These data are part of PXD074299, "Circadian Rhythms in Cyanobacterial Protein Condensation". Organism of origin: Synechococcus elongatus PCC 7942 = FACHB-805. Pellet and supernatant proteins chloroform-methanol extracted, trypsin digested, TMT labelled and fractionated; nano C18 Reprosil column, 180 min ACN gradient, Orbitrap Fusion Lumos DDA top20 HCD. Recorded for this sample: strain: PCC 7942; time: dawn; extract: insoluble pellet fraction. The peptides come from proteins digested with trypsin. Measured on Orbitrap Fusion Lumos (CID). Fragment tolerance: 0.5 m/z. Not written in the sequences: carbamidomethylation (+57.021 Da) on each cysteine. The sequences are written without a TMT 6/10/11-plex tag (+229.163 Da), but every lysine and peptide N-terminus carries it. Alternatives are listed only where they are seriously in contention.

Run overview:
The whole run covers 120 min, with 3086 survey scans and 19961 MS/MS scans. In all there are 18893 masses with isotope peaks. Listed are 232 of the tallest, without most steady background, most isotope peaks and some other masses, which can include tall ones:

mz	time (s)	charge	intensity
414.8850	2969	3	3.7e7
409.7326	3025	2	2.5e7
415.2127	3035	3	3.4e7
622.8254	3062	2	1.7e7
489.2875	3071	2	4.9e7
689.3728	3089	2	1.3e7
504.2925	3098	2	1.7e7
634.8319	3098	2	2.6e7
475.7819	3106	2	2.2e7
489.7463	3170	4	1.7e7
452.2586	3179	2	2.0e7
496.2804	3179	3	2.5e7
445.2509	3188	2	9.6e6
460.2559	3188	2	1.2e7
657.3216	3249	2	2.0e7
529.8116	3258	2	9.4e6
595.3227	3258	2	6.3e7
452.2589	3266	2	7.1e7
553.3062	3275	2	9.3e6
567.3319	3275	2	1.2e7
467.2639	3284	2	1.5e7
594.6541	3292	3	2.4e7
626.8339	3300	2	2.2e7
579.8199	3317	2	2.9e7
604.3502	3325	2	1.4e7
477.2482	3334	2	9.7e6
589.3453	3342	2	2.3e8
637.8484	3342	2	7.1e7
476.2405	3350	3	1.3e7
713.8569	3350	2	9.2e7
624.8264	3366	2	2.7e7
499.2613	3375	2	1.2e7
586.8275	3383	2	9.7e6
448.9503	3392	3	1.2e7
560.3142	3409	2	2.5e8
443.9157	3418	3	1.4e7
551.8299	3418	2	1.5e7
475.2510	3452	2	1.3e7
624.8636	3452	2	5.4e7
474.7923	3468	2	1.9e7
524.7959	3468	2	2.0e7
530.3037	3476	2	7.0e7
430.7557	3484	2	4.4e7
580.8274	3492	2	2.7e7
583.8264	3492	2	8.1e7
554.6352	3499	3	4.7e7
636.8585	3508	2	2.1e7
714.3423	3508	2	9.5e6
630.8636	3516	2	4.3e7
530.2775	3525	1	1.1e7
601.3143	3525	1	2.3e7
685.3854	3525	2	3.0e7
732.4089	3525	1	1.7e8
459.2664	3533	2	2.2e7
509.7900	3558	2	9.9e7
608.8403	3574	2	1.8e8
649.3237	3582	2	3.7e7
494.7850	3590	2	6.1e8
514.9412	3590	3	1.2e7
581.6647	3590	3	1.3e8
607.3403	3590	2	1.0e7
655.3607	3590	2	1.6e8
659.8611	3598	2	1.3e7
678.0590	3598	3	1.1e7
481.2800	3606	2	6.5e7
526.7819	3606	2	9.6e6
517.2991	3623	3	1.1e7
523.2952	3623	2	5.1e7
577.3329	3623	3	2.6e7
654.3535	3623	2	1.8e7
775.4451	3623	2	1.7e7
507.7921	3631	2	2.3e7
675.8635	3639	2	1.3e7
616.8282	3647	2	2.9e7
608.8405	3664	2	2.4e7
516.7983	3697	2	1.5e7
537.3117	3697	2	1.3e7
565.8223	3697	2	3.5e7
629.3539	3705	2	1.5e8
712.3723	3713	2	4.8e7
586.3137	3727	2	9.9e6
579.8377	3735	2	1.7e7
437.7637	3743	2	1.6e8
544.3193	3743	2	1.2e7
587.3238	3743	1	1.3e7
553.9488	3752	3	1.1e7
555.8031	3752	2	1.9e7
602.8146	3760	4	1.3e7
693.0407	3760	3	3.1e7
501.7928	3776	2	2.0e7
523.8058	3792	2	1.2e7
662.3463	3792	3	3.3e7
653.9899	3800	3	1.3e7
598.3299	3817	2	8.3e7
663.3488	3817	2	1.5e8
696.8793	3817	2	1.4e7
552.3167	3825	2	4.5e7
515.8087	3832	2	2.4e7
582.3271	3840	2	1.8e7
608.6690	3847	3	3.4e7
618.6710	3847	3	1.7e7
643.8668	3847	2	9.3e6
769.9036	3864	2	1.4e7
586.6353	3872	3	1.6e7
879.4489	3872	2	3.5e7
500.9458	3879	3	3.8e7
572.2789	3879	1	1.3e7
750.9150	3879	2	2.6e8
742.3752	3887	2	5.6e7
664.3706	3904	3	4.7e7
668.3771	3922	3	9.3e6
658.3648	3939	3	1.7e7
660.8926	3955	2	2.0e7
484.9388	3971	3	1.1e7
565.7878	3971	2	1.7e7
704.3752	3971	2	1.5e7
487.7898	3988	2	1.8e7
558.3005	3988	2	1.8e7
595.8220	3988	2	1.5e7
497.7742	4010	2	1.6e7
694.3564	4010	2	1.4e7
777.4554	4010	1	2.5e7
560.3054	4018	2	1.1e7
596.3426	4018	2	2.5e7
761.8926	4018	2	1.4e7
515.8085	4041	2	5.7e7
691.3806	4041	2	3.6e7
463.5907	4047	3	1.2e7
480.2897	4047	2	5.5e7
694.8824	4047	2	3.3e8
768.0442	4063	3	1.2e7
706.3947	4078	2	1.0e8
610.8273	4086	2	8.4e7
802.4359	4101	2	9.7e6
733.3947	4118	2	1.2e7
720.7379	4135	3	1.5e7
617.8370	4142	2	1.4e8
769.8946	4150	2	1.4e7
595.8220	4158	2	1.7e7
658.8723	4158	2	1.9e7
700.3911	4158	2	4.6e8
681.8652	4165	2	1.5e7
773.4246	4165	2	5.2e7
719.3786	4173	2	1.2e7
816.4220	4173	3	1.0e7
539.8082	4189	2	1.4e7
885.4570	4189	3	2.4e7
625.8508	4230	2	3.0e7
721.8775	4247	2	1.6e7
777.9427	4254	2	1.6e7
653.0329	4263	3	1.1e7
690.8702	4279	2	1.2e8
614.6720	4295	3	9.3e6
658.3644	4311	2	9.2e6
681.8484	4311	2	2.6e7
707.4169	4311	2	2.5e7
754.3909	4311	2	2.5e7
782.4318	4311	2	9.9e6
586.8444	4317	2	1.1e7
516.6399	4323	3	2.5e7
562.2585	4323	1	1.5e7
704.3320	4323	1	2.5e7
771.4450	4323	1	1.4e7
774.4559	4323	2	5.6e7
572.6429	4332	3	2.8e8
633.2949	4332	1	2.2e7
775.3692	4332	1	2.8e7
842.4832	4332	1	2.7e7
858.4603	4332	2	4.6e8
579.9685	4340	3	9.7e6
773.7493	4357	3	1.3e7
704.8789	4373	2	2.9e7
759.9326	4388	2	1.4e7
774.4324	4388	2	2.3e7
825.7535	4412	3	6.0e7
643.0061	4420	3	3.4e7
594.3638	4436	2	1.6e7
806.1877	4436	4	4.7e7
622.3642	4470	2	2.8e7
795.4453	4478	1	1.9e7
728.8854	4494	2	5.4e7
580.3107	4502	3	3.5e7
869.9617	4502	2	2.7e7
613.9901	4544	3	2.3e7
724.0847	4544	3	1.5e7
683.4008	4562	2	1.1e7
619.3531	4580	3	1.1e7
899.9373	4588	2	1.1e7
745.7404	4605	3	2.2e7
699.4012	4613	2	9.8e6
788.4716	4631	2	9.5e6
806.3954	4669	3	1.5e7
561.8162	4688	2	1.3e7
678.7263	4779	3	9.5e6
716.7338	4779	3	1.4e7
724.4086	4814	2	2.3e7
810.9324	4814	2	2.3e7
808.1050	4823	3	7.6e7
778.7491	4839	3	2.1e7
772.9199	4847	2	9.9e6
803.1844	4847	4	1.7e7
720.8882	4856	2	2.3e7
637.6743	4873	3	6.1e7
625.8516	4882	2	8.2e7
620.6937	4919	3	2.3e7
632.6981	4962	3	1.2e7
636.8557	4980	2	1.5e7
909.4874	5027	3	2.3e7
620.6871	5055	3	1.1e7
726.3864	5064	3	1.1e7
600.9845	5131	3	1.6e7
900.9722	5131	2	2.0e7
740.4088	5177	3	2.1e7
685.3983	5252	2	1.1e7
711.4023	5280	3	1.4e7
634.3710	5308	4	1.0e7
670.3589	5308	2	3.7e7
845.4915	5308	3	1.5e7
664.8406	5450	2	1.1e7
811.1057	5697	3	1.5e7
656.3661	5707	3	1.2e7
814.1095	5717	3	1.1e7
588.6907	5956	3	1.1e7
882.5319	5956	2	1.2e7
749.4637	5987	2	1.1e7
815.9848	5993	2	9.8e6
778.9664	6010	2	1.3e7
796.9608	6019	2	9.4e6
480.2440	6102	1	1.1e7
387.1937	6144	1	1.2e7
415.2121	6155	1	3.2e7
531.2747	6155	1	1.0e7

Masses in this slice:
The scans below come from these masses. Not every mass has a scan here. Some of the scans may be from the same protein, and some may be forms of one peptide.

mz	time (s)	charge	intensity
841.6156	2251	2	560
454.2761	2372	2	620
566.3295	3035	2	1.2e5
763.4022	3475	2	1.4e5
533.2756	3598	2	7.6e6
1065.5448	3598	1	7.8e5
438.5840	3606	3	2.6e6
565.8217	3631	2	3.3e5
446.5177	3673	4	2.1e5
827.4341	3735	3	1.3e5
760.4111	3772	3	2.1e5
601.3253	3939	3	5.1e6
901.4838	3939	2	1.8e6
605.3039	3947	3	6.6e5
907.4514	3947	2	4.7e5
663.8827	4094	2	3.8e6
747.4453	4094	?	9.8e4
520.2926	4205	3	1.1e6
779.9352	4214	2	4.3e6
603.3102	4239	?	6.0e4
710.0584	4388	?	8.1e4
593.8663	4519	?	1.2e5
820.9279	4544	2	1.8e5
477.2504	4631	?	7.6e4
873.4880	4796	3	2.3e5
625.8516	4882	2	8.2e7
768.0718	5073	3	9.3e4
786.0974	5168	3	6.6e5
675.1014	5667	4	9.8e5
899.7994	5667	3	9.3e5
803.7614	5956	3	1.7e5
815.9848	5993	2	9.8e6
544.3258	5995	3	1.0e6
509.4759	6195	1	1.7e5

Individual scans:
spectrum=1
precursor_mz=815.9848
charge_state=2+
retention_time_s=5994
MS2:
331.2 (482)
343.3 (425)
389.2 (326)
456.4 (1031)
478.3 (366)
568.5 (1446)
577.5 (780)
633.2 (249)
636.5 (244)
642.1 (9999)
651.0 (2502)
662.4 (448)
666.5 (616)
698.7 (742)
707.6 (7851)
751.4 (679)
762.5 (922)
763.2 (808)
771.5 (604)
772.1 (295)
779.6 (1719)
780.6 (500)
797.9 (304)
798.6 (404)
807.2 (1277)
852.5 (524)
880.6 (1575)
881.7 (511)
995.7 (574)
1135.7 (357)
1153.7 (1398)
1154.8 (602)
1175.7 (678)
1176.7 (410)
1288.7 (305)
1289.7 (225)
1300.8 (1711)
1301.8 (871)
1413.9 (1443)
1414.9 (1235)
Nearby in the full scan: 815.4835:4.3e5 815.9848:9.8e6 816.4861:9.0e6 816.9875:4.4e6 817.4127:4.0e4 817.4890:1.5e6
Assignment: ILPLLTDGTFLQA
Assignment confidence: very strong, 99%
Other contenders: nothing close
Protein: Glucokinase (glk, Q31RR6)
Ions assigned: 331.2 is y3, 343.3 is b1, 456.4 is b2, 478.3 is y4, 636.5 is y6, 666.5 is b4, 751.4 is y7, 779.6 is b5, 780.6 is b5 iso1, 807.2 is precursor-H2O²⁺, 852.5 is y8, 880.6 is b6, 881.7 is b6 iso1, 995.7 is b7, 1135.7 is b9-H2O, 1153.7 is b9, 1154.8 is b9 iso1, 1175.7 is y11, 1176.7 is y11 iso1, 1288.7 is y12, 1289.7 is y12 iso1, 1300.8 is b10, 1301.8 is b10 iso1, 1413.9 is b11, 1414.9 is b11 iso1

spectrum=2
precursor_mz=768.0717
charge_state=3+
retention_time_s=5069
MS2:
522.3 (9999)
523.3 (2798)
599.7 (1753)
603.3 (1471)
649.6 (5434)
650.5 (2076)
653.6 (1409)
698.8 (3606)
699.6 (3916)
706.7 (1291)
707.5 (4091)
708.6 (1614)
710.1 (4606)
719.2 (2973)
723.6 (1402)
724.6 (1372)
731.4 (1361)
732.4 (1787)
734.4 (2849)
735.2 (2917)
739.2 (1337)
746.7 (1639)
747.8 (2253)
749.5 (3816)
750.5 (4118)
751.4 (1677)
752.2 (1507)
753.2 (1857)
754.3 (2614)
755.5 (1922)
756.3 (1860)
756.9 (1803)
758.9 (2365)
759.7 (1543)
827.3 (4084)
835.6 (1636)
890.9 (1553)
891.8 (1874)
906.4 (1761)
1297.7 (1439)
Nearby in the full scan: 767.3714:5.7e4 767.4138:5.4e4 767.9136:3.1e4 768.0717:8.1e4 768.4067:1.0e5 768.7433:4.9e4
Assignment: SLPELQDWVVAQGQPSYR
Assignment confidence: strong, 90%
Other contenders: nothing close
Protein: Probable dual-specificity RNA methyltransferase RlmN (rlmN, Q31MD1)
Ions assigned: 522.3 is y4, 523.3 is y4 iso1, 649.6 is b9²⁺, 698.8 is b10²⁺, 707.5 is y6, 708.6 is y6 iso1, 734.4 is b11²⁺, 827.3 is b13²⁺, 835.6 is y7, 906.4 is y8, 1297.7 is b9

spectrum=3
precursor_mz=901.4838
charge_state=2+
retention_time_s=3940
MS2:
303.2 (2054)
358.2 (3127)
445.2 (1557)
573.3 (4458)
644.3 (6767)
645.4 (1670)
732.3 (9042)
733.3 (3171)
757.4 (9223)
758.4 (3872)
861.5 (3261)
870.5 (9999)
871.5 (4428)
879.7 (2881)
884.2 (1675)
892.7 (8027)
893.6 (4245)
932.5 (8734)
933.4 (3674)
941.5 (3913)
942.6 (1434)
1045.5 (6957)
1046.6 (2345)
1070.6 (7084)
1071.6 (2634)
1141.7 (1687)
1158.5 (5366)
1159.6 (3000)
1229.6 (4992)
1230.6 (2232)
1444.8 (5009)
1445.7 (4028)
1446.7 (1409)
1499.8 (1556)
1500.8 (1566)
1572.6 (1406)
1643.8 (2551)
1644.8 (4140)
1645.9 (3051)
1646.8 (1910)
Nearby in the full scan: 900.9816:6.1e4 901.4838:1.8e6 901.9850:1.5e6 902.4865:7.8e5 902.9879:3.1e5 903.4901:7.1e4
Assignment: QSQALIAEAQTEAGR
Assignment confidence: very strong, 99%
Other contenders: nothing close
Protein: ATP synthase subunit b' (atpF2, Q31RF4)
Ions assigned: 303.2 is y3, 358.2 is b1, 445.2 is b2, 573.3 is b3, 644.3 is b4, 645.4 is b4 iso1, 732.3 is y7, 733.3 is y7 iso1, 757.4 is b5, 758.4 is b5 iso1, 861.5 is y8, 870.5 is b6, 871.5 is b6 iso1, 892.7 is precursor-H2O²⁺, 932.5 is y9, 933.4 is y9 iso1, 941.5 is b7, 942.6 is b7 iso1, 1045.5 is y10, 1046.6 is y10 iso1, 1070.6 is b8, 1071.6 is b8 iso1, 1141.7 is b9, 1158.5 is y11, 1159.6 is y11 iso1, 1229.6 is y12, 1230.6 is y12 iso1, 1444.8 is y14, 1445.7 is y14 iso1, 1499.8 is b12, 1500.8 is b12 iso1

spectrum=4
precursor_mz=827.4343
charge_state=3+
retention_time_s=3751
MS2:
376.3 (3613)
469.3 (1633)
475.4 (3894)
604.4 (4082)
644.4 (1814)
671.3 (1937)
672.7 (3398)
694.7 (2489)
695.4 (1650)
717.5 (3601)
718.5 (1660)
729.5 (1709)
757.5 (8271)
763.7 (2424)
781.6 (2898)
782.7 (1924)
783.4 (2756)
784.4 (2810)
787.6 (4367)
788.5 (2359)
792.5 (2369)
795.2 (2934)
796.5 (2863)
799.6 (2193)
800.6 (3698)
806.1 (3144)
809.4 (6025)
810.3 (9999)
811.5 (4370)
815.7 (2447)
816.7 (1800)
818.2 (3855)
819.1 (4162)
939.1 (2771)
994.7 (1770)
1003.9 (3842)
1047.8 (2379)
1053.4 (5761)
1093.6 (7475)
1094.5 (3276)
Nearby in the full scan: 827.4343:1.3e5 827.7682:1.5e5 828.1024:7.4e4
Assignment: SGGGTSSTTQPTAAGASDLEVK
Assignment confidence: strong, 90%
Other contenders: nothing close
Protein: Bicarbonate-binding protein CmpA (cmpA, P39660)
Ions assigned: 376.3 is y1, 475.4 is y2, 604.4 is y3, 694.7 is y12²⁺, 717.5 is y4, 718.5 is y4 iso1, 781.6 is b16²⁺, 809.4 is y14²⁺, 939.1 is b19²⁺, 994.7 is b20-H2O²⁺, 1003.9 is b20²⁺, 1053.4 is b21²⁺, 1093.6 is b10, 1094.5 is b10 iso1

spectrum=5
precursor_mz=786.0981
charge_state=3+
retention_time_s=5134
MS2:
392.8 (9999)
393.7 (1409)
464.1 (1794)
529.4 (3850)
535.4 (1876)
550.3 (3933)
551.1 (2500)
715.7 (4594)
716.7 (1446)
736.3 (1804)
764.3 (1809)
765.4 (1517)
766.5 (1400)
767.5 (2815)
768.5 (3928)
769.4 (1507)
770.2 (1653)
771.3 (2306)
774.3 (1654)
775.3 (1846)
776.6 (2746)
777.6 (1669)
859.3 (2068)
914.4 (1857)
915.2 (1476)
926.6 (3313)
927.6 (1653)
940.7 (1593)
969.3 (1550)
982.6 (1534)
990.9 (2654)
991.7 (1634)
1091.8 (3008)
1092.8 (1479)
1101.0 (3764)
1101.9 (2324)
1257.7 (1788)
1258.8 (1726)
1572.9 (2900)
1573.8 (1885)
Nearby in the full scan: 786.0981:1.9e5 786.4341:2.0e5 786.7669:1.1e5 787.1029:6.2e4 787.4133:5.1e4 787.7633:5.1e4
Assignment: FTGPVQVAIDLSDVRPAGER
Assignment confidence: strong, 90%
Other contenders: nothing close
Protein: Protein splicing (Intein) site (Synpcc7942_1609, Q31MT0)
Ions assigned: 392.8 is y7²⁺, 529.4 is y5, 535.4 is b3, 550.3 is y10²⁺, 767.5 is y7-NH3, 914.4 is b15²⁺, 990.9 is y19²⁺, 1091.8 is b19²⁺, 1257.7 is b10, 1258.8 is b10 iso1, 1572.9 is b13, 1573.8 is b13 iso1

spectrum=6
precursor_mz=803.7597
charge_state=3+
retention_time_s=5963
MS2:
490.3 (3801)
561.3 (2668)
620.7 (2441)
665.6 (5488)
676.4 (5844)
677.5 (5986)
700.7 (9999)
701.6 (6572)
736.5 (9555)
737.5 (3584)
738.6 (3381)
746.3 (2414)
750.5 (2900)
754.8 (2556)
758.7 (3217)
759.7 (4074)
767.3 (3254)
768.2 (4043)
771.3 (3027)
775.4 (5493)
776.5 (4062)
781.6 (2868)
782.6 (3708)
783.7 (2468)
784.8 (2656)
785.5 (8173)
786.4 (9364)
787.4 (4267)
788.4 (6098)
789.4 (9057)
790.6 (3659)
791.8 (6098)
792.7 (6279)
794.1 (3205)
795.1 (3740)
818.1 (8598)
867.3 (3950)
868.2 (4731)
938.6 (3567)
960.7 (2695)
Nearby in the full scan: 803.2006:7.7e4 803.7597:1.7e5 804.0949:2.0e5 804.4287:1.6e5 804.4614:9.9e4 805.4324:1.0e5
Assignment: QAANWLMGDIAAYVN[+0.9840]ANK
Assignment confidence: strong, 90%
Other contenders: nothing close
Protein: Aspartyl/glutamyl-tRNA(Asn/Gln) amidotransferase subunit B (gatB, Q31S19)
Ions assigned: 490.3 is y2, 561.3 is y3, 665.6 is b10²⁺, 676.4 is y4, 700.7 is b11²⁺, 736.5 is b12²⁺, 775.4 is y5, 818.1 is b13²⁺, 938.6 is y6, 960.7 is b16²⁺

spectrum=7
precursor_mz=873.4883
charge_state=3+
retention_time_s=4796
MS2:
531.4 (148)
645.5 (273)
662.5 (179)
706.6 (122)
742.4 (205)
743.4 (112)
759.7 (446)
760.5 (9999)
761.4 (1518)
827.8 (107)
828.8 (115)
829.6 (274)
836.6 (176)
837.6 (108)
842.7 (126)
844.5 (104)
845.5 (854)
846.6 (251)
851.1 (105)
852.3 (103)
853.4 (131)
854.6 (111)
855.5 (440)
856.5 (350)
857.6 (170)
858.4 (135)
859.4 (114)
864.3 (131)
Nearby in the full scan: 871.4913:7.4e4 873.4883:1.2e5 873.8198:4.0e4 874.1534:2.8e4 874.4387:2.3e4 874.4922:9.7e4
Assignment: TEYEAVIGLETHVQLGTATK
Assignment confidence: weak, 60%
Other contenders: nothing close
Protein: Aspartyl/glutamyl-tRNA(Asn/Gln) amidotransferase subunit B (gatB, Q31S19), if the peptide is right
Ions assigned: nothing assigned

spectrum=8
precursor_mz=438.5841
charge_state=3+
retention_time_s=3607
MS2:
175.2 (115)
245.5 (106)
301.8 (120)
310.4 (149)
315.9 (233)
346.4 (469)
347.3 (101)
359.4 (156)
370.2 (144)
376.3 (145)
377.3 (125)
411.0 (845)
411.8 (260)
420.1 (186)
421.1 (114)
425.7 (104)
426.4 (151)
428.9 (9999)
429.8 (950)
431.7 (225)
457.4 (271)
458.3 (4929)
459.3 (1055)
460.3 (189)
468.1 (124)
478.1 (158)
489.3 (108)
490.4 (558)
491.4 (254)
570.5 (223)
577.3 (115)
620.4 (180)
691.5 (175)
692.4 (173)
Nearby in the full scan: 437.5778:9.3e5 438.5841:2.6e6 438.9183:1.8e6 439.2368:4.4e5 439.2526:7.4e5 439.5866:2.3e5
Assignment: IDPERDALR
Assignment confidence: strong, 95%
Other contenders: nothing close
Protein: Protein splicing (Intein) site (Synpcc7942_1609, Q31MT0)
Ions assigned: 315.9 is y5²⁺, 428.9 is y7²⁺, 458.3 is b2, 459.3 is b2 iso1, 570.5 is b8²⁺

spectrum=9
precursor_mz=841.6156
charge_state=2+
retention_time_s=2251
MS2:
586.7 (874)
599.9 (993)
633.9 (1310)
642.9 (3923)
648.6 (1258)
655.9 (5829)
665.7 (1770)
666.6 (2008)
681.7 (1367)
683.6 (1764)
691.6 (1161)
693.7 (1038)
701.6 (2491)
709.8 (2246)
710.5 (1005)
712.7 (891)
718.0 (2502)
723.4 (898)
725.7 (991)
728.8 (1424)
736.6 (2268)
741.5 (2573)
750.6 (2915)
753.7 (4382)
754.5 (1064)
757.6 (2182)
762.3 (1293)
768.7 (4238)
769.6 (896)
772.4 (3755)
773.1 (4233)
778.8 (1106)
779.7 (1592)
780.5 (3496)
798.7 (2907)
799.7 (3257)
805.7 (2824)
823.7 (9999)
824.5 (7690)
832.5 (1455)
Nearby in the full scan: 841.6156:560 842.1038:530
Assignment: unidentified

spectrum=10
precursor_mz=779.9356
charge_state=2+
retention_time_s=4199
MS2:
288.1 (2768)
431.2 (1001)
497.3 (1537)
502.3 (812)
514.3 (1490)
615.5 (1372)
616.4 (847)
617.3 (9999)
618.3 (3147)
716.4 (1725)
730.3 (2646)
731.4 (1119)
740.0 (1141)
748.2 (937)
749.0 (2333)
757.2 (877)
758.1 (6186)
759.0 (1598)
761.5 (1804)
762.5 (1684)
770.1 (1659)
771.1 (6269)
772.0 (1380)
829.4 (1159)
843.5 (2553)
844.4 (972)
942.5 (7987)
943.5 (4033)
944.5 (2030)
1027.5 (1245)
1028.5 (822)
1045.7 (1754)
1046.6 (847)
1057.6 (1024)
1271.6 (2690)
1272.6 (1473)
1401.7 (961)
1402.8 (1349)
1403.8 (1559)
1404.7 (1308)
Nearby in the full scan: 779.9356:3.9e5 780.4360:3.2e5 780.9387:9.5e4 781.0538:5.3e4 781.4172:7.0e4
Assignment: SNADLLTTPELR
Assignment confidence: very strong, 99%
Other contenders: nothing close
Protein: Protein splicing (Intein) site (Synpcc7942_1609, Q31MT0)
Ions assigned: 288.1 is y2, 431.2 is b2, 497.3 is y4-NH3, 502.3 is b3, 514.3 is y4, 615.5 is y5, 617.3 is b4, 618.3 is b4 iso1, 716.4 is y6, 730.3 is b5, 731.4 is b5 iso1, 771.1 is precursor-H2O²⁺, 829.4 is y7, 843.5 is b6, 844.4 is b6 iso1, 942.5 is y8, 943.5 is y8 iso1, 1027.5 is b8-H2O, 1045.7 is b8, 1046.6 is b8 iso1, 1057.6 is y9, 1271.6 is b10, 1272.6 is b10 iso1

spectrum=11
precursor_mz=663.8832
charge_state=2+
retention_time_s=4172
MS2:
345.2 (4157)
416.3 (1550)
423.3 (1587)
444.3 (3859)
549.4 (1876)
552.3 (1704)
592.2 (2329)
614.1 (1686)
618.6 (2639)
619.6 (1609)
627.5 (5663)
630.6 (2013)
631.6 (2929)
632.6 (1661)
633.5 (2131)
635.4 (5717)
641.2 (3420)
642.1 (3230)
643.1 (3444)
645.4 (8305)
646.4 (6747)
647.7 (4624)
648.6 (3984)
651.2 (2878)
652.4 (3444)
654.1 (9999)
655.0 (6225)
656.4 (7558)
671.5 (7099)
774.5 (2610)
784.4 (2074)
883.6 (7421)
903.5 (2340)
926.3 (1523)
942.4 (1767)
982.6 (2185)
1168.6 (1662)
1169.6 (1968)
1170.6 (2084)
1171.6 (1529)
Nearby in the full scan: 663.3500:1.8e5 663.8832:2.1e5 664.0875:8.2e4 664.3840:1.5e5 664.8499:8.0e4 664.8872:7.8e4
Assignment: DVPDGALAIAR
Assignment confidence: very strong, 99%
Other contenders: nothing close
Protein: Bifunctional protein GlmU (glmU, Q31RJ9)
Ions assigned: 345.2 is b1, 416.3 is a2, 444.3 is b2, 656.4 is b4, 671.5 is y7, 784.4 is b6, 883.6 is y9, 982.6 is y10

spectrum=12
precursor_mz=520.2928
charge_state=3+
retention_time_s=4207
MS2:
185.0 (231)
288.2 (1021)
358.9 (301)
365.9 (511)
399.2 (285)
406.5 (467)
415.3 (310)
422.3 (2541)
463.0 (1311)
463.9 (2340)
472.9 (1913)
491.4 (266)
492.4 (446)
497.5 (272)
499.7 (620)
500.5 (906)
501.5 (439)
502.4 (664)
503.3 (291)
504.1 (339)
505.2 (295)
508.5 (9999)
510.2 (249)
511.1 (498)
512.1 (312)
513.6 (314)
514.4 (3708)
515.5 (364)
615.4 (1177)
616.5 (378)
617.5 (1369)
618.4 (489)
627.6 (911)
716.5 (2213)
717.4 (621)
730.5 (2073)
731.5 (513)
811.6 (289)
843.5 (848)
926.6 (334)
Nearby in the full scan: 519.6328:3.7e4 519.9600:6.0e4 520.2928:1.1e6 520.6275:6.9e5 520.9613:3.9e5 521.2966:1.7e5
Same neutral mass as scan 10, in a different charge state and at about the same time. The peaks in common include that scan's b3, b4, b5, b6, y2, y4, y5 and y6.
Assignment: SNADLLTTPELR
Assignment confidence: very strong, 99%
Other contenders: nothing close
Protein: Protein splicing (Intein) site (Synpcc7942_1609, Q31MT0)
Ions assigned: 288.2 is y2, 358.9 is y6²⁺, 399.2 is y3-H2O, 415.3 is y7²⁺, 422.3 is b6²⁺, 463.0 is y8-H2O²⁺, 463.9 is b7-H2O²⁺, 472.9 is b7²⁺, 502.4 is b3, 503.3 is b3 iso1, 514.4 is y4, 515.5 is y4 iso1, 615.4 is y5, 616.5 is y5 iso1, 617.5 is b4, 618.4 is b4 iso1, 627.6 is b10-H2O²⁺, 716.5 is y6, 717.4 is y6 iso1, 730.5 is b5, 731.5 is b5 iso1, 843.5 is b6, 926.6 is b7-H2O

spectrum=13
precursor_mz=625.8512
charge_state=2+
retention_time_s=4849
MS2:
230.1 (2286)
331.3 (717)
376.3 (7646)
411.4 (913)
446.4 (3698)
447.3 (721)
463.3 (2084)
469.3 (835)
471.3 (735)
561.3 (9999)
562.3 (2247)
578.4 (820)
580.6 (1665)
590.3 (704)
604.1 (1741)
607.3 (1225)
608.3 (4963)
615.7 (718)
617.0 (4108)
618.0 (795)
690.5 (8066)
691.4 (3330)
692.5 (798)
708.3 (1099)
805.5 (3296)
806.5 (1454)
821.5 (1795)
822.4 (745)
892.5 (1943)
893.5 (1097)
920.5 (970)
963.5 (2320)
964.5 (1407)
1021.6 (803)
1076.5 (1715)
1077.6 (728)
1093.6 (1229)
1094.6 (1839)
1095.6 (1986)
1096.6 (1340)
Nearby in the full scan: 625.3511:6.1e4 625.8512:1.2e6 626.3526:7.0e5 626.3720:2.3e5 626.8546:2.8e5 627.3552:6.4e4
Assignment: TDDFLAALR
Assignment confidence: very strong, 99%
Other contenders: nothing close
Protein: Protein splicing (Intein) site (Synpcc7942_1609, Q31MT0)
Ions assigned: 331.3 is b1, 446.4 is b2, 447.3 is b2 iso1, 561.3 is b3, 562.3 is b3 iso1, 617.0 is precursor-H2O²⁺, 690.5 is y6, 691.4 is y6 iso1, 708.3 is b4, 805.5 is y7, 806.5 is y7 iso1, 821.5 is b5, 822.4 is b5 iso1, 892.5 is b6, 893.5 is b6 iso1, 920.5 is y8, 963.5 is b7, 964.5 is b7 iso1, 1076.5 is b8, 1077.6 is b8 iso1

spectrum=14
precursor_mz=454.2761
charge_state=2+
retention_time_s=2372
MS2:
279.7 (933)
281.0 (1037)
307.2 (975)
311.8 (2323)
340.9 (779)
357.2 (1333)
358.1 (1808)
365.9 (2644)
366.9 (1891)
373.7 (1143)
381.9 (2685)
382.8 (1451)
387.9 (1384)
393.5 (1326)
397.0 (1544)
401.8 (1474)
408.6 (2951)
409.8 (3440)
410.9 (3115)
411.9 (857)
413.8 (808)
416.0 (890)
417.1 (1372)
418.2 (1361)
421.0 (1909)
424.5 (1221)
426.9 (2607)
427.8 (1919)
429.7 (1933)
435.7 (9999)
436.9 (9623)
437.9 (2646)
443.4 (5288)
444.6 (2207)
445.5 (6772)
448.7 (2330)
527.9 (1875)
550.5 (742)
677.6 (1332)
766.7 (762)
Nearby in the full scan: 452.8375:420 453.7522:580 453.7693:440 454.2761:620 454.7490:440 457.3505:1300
Assignment: none found

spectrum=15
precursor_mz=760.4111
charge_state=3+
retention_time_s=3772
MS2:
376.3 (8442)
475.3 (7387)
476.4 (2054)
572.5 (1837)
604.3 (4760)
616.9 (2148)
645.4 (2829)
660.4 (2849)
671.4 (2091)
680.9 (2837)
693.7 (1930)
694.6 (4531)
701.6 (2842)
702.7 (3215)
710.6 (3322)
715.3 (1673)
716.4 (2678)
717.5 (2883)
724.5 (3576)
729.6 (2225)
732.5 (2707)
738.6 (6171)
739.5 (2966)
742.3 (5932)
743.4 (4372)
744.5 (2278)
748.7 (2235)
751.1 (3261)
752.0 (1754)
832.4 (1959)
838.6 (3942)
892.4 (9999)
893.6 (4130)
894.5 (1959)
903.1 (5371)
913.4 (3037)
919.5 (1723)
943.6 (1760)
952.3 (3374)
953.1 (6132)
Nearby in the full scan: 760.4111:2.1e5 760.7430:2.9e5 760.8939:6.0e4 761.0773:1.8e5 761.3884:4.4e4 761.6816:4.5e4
Compared with scan 4, this peptide measures about 201.07 Da lighter. Recurring here: that scan's y1, y2, y3, y4 and y12²⁺. Moved by the same mass, divided by the ion's charge: that scan's b10 to 892.4 (b7 here), b16²⁺ to 680.9 (b13²⁺ here), b19²⁺ to 838.6 (b16²⁺ here), b21²⁺ to 952.3 (b18²⁺ here).
Assignment: GTSSTTQPTAAGASDLEVK
Assignment confidence: strong, 90%
Other contenders: nothing close
Protein: Bicarbonate-binding protein CmpA (cmpA, P39660)
Ions assigned: 376.3 is y1, 475.3 is y2, 476.4 is y2 iso1, 604.3 is y3, 616.9 is b11²⁺, 645.4 is b12²⁺ or b5-H2O, 680.9 is b13²⁺, 694.6 is y12²⁺, 715.3 is b14-H2O²⁺, 717.5 is y4, 724.5 is b14²⁺, 832.4 is y5, 838.6 is b16²⁺, 892.4 is b7, 893.6 is b7 iso1, 903.1 is y16²⁺ or b17²⁺, 919.5 is y6, 943.6 is b18-H2O²⁺, 952.3 is b18²⁺

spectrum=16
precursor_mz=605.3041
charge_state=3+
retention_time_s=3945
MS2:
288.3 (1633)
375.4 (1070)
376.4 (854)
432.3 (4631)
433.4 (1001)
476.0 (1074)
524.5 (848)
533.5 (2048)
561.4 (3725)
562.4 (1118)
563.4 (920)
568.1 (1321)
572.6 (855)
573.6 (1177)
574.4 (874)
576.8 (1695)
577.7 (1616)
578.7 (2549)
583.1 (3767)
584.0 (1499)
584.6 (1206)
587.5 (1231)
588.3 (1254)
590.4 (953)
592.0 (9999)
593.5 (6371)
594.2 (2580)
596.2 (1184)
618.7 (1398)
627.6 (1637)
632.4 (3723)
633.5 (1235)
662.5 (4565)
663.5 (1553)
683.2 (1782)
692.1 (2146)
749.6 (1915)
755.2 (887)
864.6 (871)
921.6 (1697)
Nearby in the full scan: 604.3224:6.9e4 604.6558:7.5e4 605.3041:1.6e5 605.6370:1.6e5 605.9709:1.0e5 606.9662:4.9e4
Assignment: YLGVSDGNM[+15.9949]AEGSLR
Assignment confidence: very strong, 99%
Other contenders: nothing close
Protein: Aspartyl/glutamyl-tRNA(Asn/Gln) amidotransferase subunit B (gatB, Q31S19)
Ions assigned: 288.3 is y2, 375.4 is y3, 432.3 is y4, 433.4 is y4 iso1, 476.0 is y9²⁺, 533.5 is y10²⁺, 561.4 is y5, 562.4 is y5 iso1, 576.8 is y11²⁺, 583.1 is b9-H2O²⁺, 592.0 is b9²⁺, 627.6 is b10²⁺, 632.4 is y6, 633.5 is y6 iso1, 662.5 is b4, 663.5 is b4 iso1, 692.1 is b11²⁺, 749.6 is b5, 864.6 is b6, 921.6 is b7

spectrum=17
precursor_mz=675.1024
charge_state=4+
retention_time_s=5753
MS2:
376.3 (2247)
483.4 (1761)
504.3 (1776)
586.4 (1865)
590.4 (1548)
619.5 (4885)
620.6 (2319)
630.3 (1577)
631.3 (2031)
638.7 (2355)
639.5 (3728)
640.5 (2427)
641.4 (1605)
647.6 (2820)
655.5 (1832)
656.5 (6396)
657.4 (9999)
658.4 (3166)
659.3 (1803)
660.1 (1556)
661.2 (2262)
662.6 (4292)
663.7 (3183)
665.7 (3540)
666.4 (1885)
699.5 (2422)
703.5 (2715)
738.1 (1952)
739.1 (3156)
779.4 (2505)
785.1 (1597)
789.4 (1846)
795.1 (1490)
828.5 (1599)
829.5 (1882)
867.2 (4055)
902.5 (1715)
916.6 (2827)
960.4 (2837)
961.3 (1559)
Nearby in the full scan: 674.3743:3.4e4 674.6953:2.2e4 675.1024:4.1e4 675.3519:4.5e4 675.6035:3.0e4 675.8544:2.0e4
Assignment: ATLALLM[+15.9949]GLM[+15.9949]EAQQWCDQK
Assignment confidence: strong, 90%
Other contenders: nothing close
Protein: Bicarbonate-binding protein CmpA (cmpA, P39660)
Ions assigned: 376.3 is y1, 483.4 is y5²⁺, 504.3 is y2, 586.4 is b4, 619.5 is y3, 620.6 is y3 iso1, 699.5 is b5, 703.5 is b11²⁺, 739.1 is b12²⁺, 779.4 is y4, 785.1 is y10²⁺, 867.2 is b14²⁺, 960.4 is b15²⁺

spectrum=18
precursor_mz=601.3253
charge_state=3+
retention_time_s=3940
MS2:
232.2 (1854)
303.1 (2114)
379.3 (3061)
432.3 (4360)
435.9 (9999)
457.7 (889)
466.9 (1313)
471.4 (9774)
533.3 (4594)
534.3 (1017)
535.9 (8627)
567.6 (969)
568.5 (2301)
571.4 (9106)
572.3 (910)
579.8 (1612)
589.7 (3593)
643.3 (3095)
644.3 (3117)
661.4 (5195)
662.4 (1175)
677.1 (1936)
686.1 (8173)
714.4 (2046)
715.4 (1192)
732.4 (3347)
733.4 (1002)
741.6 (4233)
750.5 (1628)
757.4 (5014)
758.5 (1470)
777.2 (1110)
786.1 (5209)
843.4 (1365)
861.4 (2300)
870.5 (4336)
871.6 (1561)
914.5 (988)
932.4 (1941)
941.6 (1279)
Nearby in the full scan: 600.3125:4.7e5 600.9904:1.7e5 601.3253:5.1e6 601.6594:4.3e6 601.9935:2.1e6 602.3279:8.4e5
Same neutral mass as scan 3, at another charge and at about the same time. The peaks in common include that scan's b4, b5, b6, b7, y3, y7, y8 and y9.
Assignment: QSQALIAEAQTEAGR
Assignment confidence: very strong, 99%
Other contenders: nothing close
Protein: ATP synthase subunit b' (atpF2, Q31RF4)
Ions assigned: 232.2 is y2, 303.1 is y3, 432.3 is y4, 466.9 is y9²⁺, 471.4 is b7²⁺, 533.3 is y5, 534.3 is y5 iso1, 535.9 is b8²⁺, 571.4 is b9²⁺, 579.8 is y11²⁺, 644.3 is b4, 661.4 is y6, 662.4 is y6 iso1, 677.1 is b11-H2O²⁺, 686.1 is b11²⁺, 732.4 is y7, 733.4 is y7 iso1, 741.6 is b12-H2O²⁺, 750.5 is b12²⁺, 757.4 is b5, 758.5 is b5 iso1, 777.2 is b13-H2O²⁺, 786.1 is b13²⁺, 843.4 is y8-H2O, 861.4 is y8, 870.5 is b6, 871.6 is b6 iso1, 932.4 is y9, 941.6 is b7

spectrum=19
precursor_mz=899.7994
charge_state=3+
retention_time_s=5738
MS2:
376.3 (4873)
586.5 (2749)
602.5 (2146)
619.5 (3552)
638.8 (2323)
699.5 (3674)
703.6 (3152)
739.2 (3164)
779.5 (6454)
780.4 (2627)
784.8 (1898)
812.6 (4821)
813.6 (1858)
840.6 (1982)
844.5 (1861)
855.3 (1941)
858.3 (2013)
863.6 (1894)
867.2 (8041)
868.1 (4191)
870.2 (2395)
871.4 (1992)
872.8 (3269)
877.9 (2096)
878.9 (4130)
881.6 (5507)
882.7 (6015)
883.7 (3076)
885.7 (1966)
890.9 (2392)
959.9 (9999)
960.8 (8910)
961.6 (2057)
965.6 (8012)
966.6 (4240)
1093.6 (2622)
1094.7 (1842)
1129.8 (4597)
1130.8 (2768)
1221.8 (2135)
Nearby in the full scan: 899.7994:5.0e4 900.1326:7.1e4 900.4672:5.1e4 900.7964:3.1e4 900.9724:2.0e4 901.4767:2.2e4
Same neutral mass as scan 17, in a different charge state and at about the same time. Recurring here: scan 17's b5, b11²⁺, b12²⁺, b14²⁺, b15²⁺, y1, y3 and y4.
Assignment: ATLALLM[+15.9949]GLM[+15.9949]EAQQWCDQK
Assignment confidence: very strong, 99%
Other contenders: nothing close
Protein: Bicarbonate-binding protein CmpA (cmpA, P39660)
Ions assigned: 376.3 is y1, 586.5 is b4, 602.5 is y3-NH3 or y7-H2O²⁺, 619.5 is y3, 638.8 is b10²⁺, 699.5 is b5, 703.6 is b11²⁺, 739.2 is b12²⁺, 779.5 is y4, 780.4 is y4 iso1, 784.8 is y10²⁺ or a6, 812.6 is b6, 813.6 is b6 iso1, 858.3 is b14-H2O²⁺, 867.2 is b14²⁺, 870.2 is y12²⁺, 959.9 is b15²⁺, 965.6 is y5, 966.6 is y5 iso1, 1093.6 is y6, 1094.7 is y6 iso1, 1129.8 is b9, 1130.8 is b9 iso1, 1221.8 is y7

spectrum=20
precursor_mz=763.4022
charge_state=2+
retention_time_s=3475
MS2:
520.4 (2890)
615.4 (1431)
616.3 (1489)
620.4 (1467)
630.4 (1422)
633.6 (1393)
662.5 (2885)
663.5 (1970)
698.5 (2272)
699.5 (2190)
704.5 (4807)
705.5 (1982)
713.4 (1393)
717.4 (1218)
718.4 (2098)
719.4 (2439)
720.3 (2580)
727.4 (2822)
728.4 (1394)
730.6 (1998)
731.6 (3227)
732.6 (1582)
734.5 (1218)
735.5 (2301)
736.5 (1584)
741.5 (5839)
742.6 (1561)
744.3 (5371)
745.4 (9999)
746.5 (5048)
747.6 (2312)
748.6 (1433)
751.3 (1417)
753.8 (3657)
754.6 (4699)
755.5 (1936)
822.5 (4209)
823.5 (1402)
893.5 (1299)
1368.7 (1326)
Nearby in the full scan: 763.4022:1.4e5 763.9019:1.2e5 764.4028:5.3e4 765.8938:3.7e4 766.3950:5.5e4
Assignment: CTESDAIGSK
Assignment confidence: strong, 90%
Other contenders: nothing close
Protein: Riboflavin-specific deaminase (Synpcc7942_1186, Q31P03)
Ions assigned: 520.4 is y3, 615.4 is y4-H2O, 620.4 is b3, 633.6 is y4, 704.5 is y5, 705.5 is y5 iso1, 754.6 is precursor-H2O²⁺, 822.5 is b5, 823.5 is b5 iso1, 893.5 is b6

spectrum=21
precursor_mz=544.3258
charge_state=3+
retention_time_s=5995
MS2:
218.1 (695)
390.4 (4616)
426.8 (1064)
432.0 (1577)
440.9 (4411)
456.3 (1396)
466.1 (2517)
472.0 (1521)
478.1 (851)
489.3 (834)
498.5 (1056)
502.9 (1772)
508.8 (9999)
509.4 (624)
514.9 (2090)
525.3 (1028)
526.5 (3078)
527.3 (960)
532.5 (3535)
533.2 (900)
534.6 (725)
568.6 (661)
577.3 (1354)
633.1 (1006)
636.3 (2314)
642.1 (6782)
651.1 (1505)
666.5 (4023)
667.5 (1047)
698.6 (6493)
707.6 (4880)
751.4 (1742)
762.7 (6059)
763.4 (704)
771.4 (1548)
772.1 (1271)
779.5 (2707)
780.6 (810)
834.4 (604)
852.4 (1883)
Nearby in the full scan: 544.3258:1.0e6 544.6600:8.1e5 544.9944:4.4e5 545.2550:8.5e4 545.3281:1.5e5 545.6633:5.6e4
The same neutral mass as scan 1, in a different charge state and at about the same time. Recurring here: that scan's b2, b4, b5, y6, y7 and y8.
Assignment: ILPLLTDGTFLQA
Assignment confidence: strong, 90%
Other contenders: nothing close
Protein: Glucokinase (glk, Q31RR6)
Ions assigned: 218.1 is y2, 390.4 is b5²⁺, 432.0 is b6-H2O²⁺, 440.9 is b6²⁺, 456.3 is b2, 489.3 is b7-H2O²⁺, 498.5 is b7²⁺, 525.3 is a3, 568.6 is b9-H2O²⁺, 577.3 is b9²⁺, 636.3 is y6, 642.1 is b10-H2O²⁺, 651.1 is b10²⁺, 666.5 is b4, 667.5 is b4 iso1, 698.6 is b11-H2O²⁺, 707.6 is b11²⁺, 751.4 is y7, 762.7 is b12-H2O²⁺, 771.4 is b12²⁺, 779.5 is b5, 780.6 is b5 iso1, 834.4 is y8-H2O, 852.4 is y8

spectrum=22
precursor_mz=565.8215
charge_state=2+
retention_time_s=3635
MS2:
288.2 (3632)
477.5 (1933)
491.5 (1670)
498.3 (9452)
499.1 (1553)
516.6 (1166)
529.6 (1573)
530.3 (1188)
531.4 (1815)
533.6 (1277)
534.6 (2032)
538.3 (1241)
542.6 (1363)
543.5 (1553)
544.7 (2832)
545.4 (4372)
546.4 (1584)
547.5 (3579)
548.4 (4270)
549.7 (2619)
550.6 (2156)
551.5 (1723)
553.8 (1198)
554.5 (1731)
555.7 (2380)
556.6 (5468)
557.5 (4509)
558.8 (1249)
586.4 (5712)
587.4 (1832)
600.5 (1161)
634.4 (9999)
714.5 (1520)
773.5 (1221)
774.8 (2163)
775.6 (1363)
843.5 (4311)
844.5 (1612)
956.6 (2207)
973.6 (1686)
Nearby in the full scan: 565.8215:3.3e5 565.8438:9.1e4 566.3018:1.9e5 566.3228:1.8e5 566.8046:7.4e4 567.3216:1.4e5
Assignment: QLDQELR
Assignment confidence: very strong, 98%
Other contenders: nothing close
Protein: FUSC family protein (Synpcc7942_1280, Q31NQ9)
Ions assigned: 288.2 is y2, 545.4 is y4, 546.4 is y4 iso1, 556.6 is precursor-H2O²⁺, 586.4 is b3, 587.4 is b3 iso1, 714.5 is b4, 773.5 is y6, 843.5 is b5, 844.5 is b5 iso1, 956.6 is b6

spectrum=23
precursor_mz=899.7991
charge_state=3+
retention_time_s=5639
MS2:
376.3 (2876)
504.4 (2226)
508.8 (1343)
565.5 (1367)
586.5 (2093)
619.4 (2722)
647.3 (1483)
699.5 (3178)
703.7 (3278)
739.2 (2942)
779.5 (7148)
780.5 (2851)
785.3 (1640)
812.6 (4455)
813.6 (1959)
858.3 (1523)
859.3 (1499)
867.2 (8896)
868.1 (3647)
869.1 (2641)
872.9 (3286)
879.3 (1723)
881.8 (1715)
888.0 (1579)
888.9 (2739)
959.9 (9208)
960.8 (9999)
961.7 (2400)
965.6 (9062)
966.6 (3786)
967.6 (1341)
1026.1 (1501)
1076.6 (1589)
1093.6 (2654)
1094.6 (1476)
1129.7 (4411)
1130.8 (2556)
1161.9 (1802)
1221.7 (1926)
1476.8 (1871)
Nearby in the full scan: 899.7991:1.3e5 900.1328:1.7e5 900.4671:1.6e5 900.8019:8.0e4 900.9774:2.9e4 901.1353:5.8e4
The same precursor as scan 19, but 2 min earlier. Recurring here: that scan's b14²⁺, b15²⁺, y1, y3, y4, y5, y6 and y7.
Assignment: ATLALLM[+15.9949]GLM[+15.9949]EAQQWCDQK
Assignment confidence: very strong, 99%
Other contenders: nothing close
Protein: Bicarbonate-binding protein CmpA (cmpA, P39660)
Ions assigned: 376.3 is y1, 504.4 is y2, 565.5 is b9²⁺, 586.5 is b4, 619.4 is y3, 699.5 is b5, 703.7 is b11²⁺, 739.2 is b12²⁺, 779.5 is y4, 780.5 is y4 iso1, 785.3 is y10²⁺, 812.6 is b6, 813.6 is b6 iso1, 858.3 is b14-H2O²⁺, 867.2 is b14²⁺, 959.9 is b15²⁺, 965.6 is y5, 966.6 is y5 iso1, 1076.6 is y6-NH3, 1093.6 is y6, 1094.6 is y6 iso1, 1129.7 is b9, 1130.8 is b9 iso1, 1161.9 is b18²⁺, 1221.7 is y7, 1476.8 is b12

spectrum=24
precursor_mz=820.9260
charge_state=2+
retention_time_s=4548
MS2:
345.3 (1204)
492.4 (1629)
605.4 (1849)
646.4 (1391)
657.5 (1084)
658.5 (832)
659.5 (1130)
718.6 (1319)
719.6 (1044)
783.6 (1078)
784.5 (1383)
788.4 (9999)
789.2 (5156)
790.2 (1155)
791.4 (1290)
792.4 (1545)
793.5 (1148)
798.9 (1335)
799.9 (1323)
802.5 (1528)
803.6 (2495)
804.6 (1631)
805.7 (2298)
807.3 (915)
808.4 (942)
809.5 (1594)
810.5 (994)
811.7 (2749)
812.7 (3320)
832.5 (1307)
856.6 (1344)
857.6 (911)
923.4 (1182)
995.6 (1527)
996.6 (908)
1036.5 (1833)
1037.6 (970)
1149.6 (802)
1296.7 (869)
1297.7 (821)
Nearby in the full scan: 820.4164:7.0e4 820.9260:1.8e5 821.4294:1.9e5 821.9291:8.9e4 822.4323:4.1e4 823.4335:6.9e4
Assignment: DFILNYPQ[+0.9840]TSGR
Assignment confidence: strong, 90%
Other contenders: nothing close
Protein: Bicarbonate-binding protein CmpA (cmpA, P39660)
Ions assigned: 345.3 is b1, 492.4 is b2, 605.4 is b3, 646.4 is y6, 718.6 is b4, 791.4 is y7-H2O, 792.4 is y7-NH3, 809.5 is y7, 810.5 is y7 iso1, 832.5 is b5, 923.4 is y8, 995.6 is b6, 996.6 is b6 iso1, 1036.5 is y9, 1037.6 is y9 iso1, 1149.6 is y10, 1296.7 is y11, 1297.7 is y11 iso1

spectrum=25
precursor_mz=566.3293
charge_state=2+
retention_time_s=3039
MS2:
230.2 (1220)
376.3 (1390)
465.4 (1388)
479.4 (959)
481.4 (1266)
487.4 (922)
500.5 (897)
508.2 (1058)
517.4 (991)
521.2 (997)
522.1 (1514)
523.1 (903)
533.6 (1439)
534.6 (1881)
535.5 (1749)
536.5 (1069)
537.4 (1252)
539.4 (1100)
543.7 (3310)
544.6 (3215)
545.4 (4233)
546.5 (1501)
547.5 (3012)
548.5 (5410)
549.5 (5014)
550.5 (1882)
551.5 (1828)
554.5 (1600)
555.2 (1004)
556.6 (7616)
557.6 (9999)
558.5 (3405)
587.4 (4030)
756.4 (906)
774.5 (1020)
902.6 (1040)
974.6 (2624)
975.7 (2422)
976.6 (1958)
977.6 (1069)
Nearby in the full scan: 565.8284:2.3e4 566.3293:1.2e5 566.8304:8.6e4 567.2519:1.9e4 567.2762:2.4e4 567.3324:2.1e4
Assignment: GSGNPNK
Assignment confidence: strong, 85%
Other contenders: nothing close
Protein: Large ribosomal subunit protein uL11 (rplK, Q31QK3)
Ions assigned: 376.3 is y1, 545.4 is b4, 546.5 is b4 iso1, 557.6 is precursor-H2O²⁺, 587.4 is y3, 756.4 is b6

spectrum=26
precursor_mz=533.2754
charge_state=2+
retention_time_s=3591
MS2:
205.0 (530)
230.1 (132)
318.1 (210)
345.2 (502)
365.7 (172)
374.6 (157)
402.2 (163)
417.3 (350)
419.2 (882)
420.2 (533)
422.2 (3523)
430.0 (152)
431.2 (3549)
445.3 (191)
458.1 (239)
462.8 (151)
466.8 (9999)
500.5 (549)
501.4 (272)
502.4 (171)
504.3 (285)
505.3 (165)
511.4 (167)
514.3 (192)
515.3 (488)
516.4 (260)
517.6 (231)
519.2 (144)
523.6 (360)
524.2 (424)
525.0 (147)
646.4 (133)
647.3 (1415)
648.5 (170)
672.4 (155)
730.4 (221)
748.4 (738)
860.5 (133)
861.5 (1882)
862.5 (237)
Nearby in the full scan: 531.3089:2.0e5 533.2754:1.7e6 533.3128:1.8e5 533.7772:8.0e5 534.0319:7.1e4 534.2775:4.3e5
Assignment: NM[+15.9949]GVTIAD
Assignment confidence: strong, 90%
Other contenders: nothing close
Protein: Large ribosomal subunit protein uL11 (rplK, Q31QK3)
Ions assigned: 205.0 is y2, 318.1 is y3, 419.2 is y4, 524.2 is precursor-H2O²⁺, 647.3 is b4, 648.5 is b4 iso1, 730.4 is b5-H2O, 748.4 is b5, 861.5 is b6, 862.5 is b6 iso1

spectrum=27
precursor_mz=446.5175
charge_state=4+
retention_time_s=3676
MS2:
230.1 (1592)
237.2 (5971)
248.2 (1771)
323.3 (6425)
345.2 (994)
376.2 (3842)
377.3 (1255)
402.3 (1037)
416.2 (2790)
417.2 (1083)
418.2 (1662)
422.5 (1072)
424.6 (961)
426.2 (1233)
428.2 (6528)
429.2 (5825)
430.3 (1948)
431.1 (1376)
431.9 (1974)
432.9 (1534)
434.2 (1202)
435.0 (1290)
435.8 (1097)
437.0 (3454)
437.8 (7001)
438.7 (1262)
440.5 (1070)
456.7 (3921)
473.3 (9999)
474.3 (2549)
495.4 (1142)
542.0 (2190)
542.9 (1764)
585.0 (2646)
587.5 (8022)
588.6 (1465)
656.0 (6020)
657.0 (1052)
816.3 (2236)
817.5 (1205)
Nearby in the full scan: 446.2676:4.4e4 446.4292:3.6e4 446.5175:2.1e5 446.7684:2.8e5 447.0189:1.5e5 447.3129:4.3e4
Assignment: ADWVDKHPK
Assignment confidence: very strong, 99%
Other contenders: nothing close
Protein: Bicarbonate-binding protein CmpA (cmpA, P39660)
Ions assigned: 237.2 is y2²⁺, 323.3 is y4³⁺, 376.2 is y1, 377.3 is y1 iso1, 416.2 is b2, 417.2 is b2 iso1, 437.8 is b7³⁺, 456.7 is y7³⁺, 473.3 is y2, 474.3 is y2 iso1, 542.0 is y5²⁺, 587.5 is b6²⁺, 656.0 is b7²⁺, 816.3 is b5, 817.5 is b5 iso1

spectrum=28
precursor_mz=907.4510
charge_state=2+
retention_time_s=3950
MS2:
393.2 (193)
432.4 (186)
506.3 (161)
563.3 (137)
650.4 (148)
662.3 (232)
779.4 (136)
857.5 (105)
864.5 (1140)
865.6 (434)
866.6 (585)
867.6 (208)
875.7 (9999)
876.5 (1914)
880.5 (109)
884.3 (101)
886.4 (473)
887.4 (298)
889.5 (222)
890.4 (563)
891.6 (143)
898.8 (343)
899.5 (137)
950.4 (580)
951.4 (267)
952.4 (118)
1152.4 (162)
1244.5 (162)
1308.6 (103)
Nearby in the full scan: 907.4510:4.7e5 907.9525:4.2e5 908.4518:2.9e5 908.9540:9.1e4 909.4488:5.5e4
Assignment: YLGVSDGNM[+15.9949]AEGSLR
Assignment confidence: very strong, 99%
Other contenders: nothing close
Protein: Aspartyl/glutamyl-tRNA(Asn/Gln) amidotransferase subunit B (gatB, Q31S19)
Ions assigned: 393.2 is b1, 506.3 is b2, 563.3 is b3, 662.3 is b4, 864.5 is b6, 865.6 is b6 iso1, 950.4 is y9, 951.4 is y9 iso1

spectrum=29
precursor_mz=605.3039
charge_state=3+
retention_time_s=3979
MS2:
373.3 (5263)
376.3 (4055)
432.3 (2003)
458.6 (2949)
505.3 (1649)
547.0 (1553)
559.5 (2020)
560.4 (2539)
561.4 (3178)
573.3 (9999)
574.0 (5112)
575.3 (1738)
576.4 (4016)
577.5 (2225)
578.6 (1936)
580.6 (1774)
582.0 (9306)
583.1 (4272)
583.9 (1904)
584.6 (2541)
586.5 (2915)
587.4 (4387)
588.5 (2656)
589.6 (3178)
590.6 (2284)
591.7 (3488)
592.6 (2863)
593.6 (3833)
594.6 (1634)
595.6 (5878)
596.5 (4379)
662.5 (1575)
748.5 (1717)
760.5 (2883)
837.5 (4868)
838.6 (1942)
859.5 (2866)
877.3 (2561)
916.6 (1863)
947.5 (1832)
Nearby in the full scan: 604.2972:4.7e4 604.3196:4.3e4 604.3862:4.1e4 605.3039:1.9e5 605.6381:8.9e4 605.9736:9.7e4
Same precursor as scan 16. The peaks in common include that scan's b4, b9²⁺, y4 and y5.
Assignment: YLGVSDGNM[+15.9949]AEGSLR
Assignment confidence: weak, 60%
Other contenders: nothing close
Protein: Aspartyl/glutamyl-tRNA(Asn/Gln) amidotransferase subunit B (gatB, Q31S19), if the peptide is right
Ions assigned: 432.3 is y4, 561.4 is y5, 591.7 is b9²⁺, 662.5 is b4

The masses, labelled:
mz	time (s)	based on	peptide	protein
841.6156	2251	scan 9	unknown	-
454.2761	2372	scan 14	unknown	-
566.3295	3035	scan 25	GSGNPNK	rplK
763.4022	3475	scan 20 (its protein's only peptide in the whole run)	CTESDAIGSK	Riboflavin-specific deaminase (Q31P03) (rests on one peptide)
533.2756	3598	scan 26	NM[+15.9949]GVTIAD	rplK
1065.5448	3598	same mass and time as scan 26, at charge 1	NM[+15.9949]GVTIAD	rplK
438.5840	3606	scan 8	IDPERDALR	Protein splicing (Intein) site (Q31MT0)
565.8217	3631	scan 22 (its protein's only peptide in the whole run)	QLDQELR	FUSC family protein (Q31NQ9) (rests on one peptide)
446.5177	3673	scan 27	ADWVDKHPK	cmpA
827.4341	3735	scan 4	SGGGTSSTTQPTAAGASDLEVK	cmpA
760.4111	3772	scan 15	GTSSTTQPTAAGASDLEVK	cmpA
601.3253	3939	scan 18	QSQALIAEAQTEAGR	atpF2
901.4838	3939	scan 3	QSQALIAEAQTEAGR	atpF2
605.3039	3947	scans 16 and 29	YLGVSDGNM[+15.9949]AEGSLR	gatB
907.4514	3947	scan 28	YLGVSDGNM[+15.9949]AEGSLR	gatB
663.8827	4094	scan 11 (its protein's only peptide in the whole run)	DVPDGALAIAR	glmU (rests on one peptide)
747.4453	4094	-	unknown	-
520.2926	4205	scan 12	SNADLLTTPELR	Protein splicing (Intein) site (Q31MT0)
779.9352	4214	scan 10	SNADLLTTPELR	Protein splicing (Intein) site (Q31MT0)
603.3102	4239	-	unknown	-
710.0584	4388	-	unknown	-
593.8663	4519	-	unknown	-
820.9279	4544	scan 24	DFILNYPQ[+0.9840]TSGR	cmpA
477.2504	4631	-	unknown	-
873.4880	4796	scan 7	TEYEAVIGLETHVQLGTATK (uncertain)	gatB, if the peptide is right
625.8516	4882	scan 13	TDDFLAALR	Protein splicing (Intein) site (Q31MT0)
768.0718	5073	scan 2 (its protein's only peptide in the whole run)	SLPELQDWVVAQGQPSYR	rlmN (rests on one peptide)
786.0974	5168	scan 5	FTGPVQVAIDLSDVRPAGER	Protein splicing (Intein) site (Q31MT0)
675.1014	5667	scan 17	ATLALLM[+15.9949]GLM[+15.9949]EAQQWCDQK	cmpA
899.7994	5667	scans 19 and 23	ATLALLM[+15.9949]GLM[+15.9949]EAQQWCDQK	cmpA
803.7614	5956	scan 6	QAANWLMGDIAAYVN[+0.9840]ANK	gatB
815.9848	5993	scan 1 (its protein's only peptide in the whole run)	ILPLLTDGTFLQA	glk (rests on one peptide)
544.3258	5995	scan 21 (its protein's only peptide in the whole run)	ILPLLTDGTFLQA	glk (rests on one peptide)
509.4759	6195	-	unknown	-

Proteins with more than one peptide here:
- Scans 4, 15, 17, 19, 23, 24 and 27: 5 peptides of Bicarbonate-binding protein CmpA (cmpA, P39660). These scans cover residues 36-57, 171-182 and 274-301 of its 450 residues.
- Scans 5, 8, 10, 12 and 13: 4 peptides of Protein splicing (Intein) site (Synpcc7942_1609, Q31MT0). These scans cover residues 200-219, 306-314, 356-367 and 1101-1109 of its 1137 residues.
- Scans 6, 16 and 28: 2 peptides of Aspartyl/glutamyl-tRNA(Asn/Gln) amidotransferase subunit B (gatB, Q31S19). These scans cover residues 196-210 and 359-376 of its 494 residues. Scans 7 and 29 may belong here too.
- Scans 25 and 26: 2 peptides of Large ribosomal subunit protein uL11 (rplK, Q31QK3). These scans cover residues 88-94 and 134-141 of its 141 residues.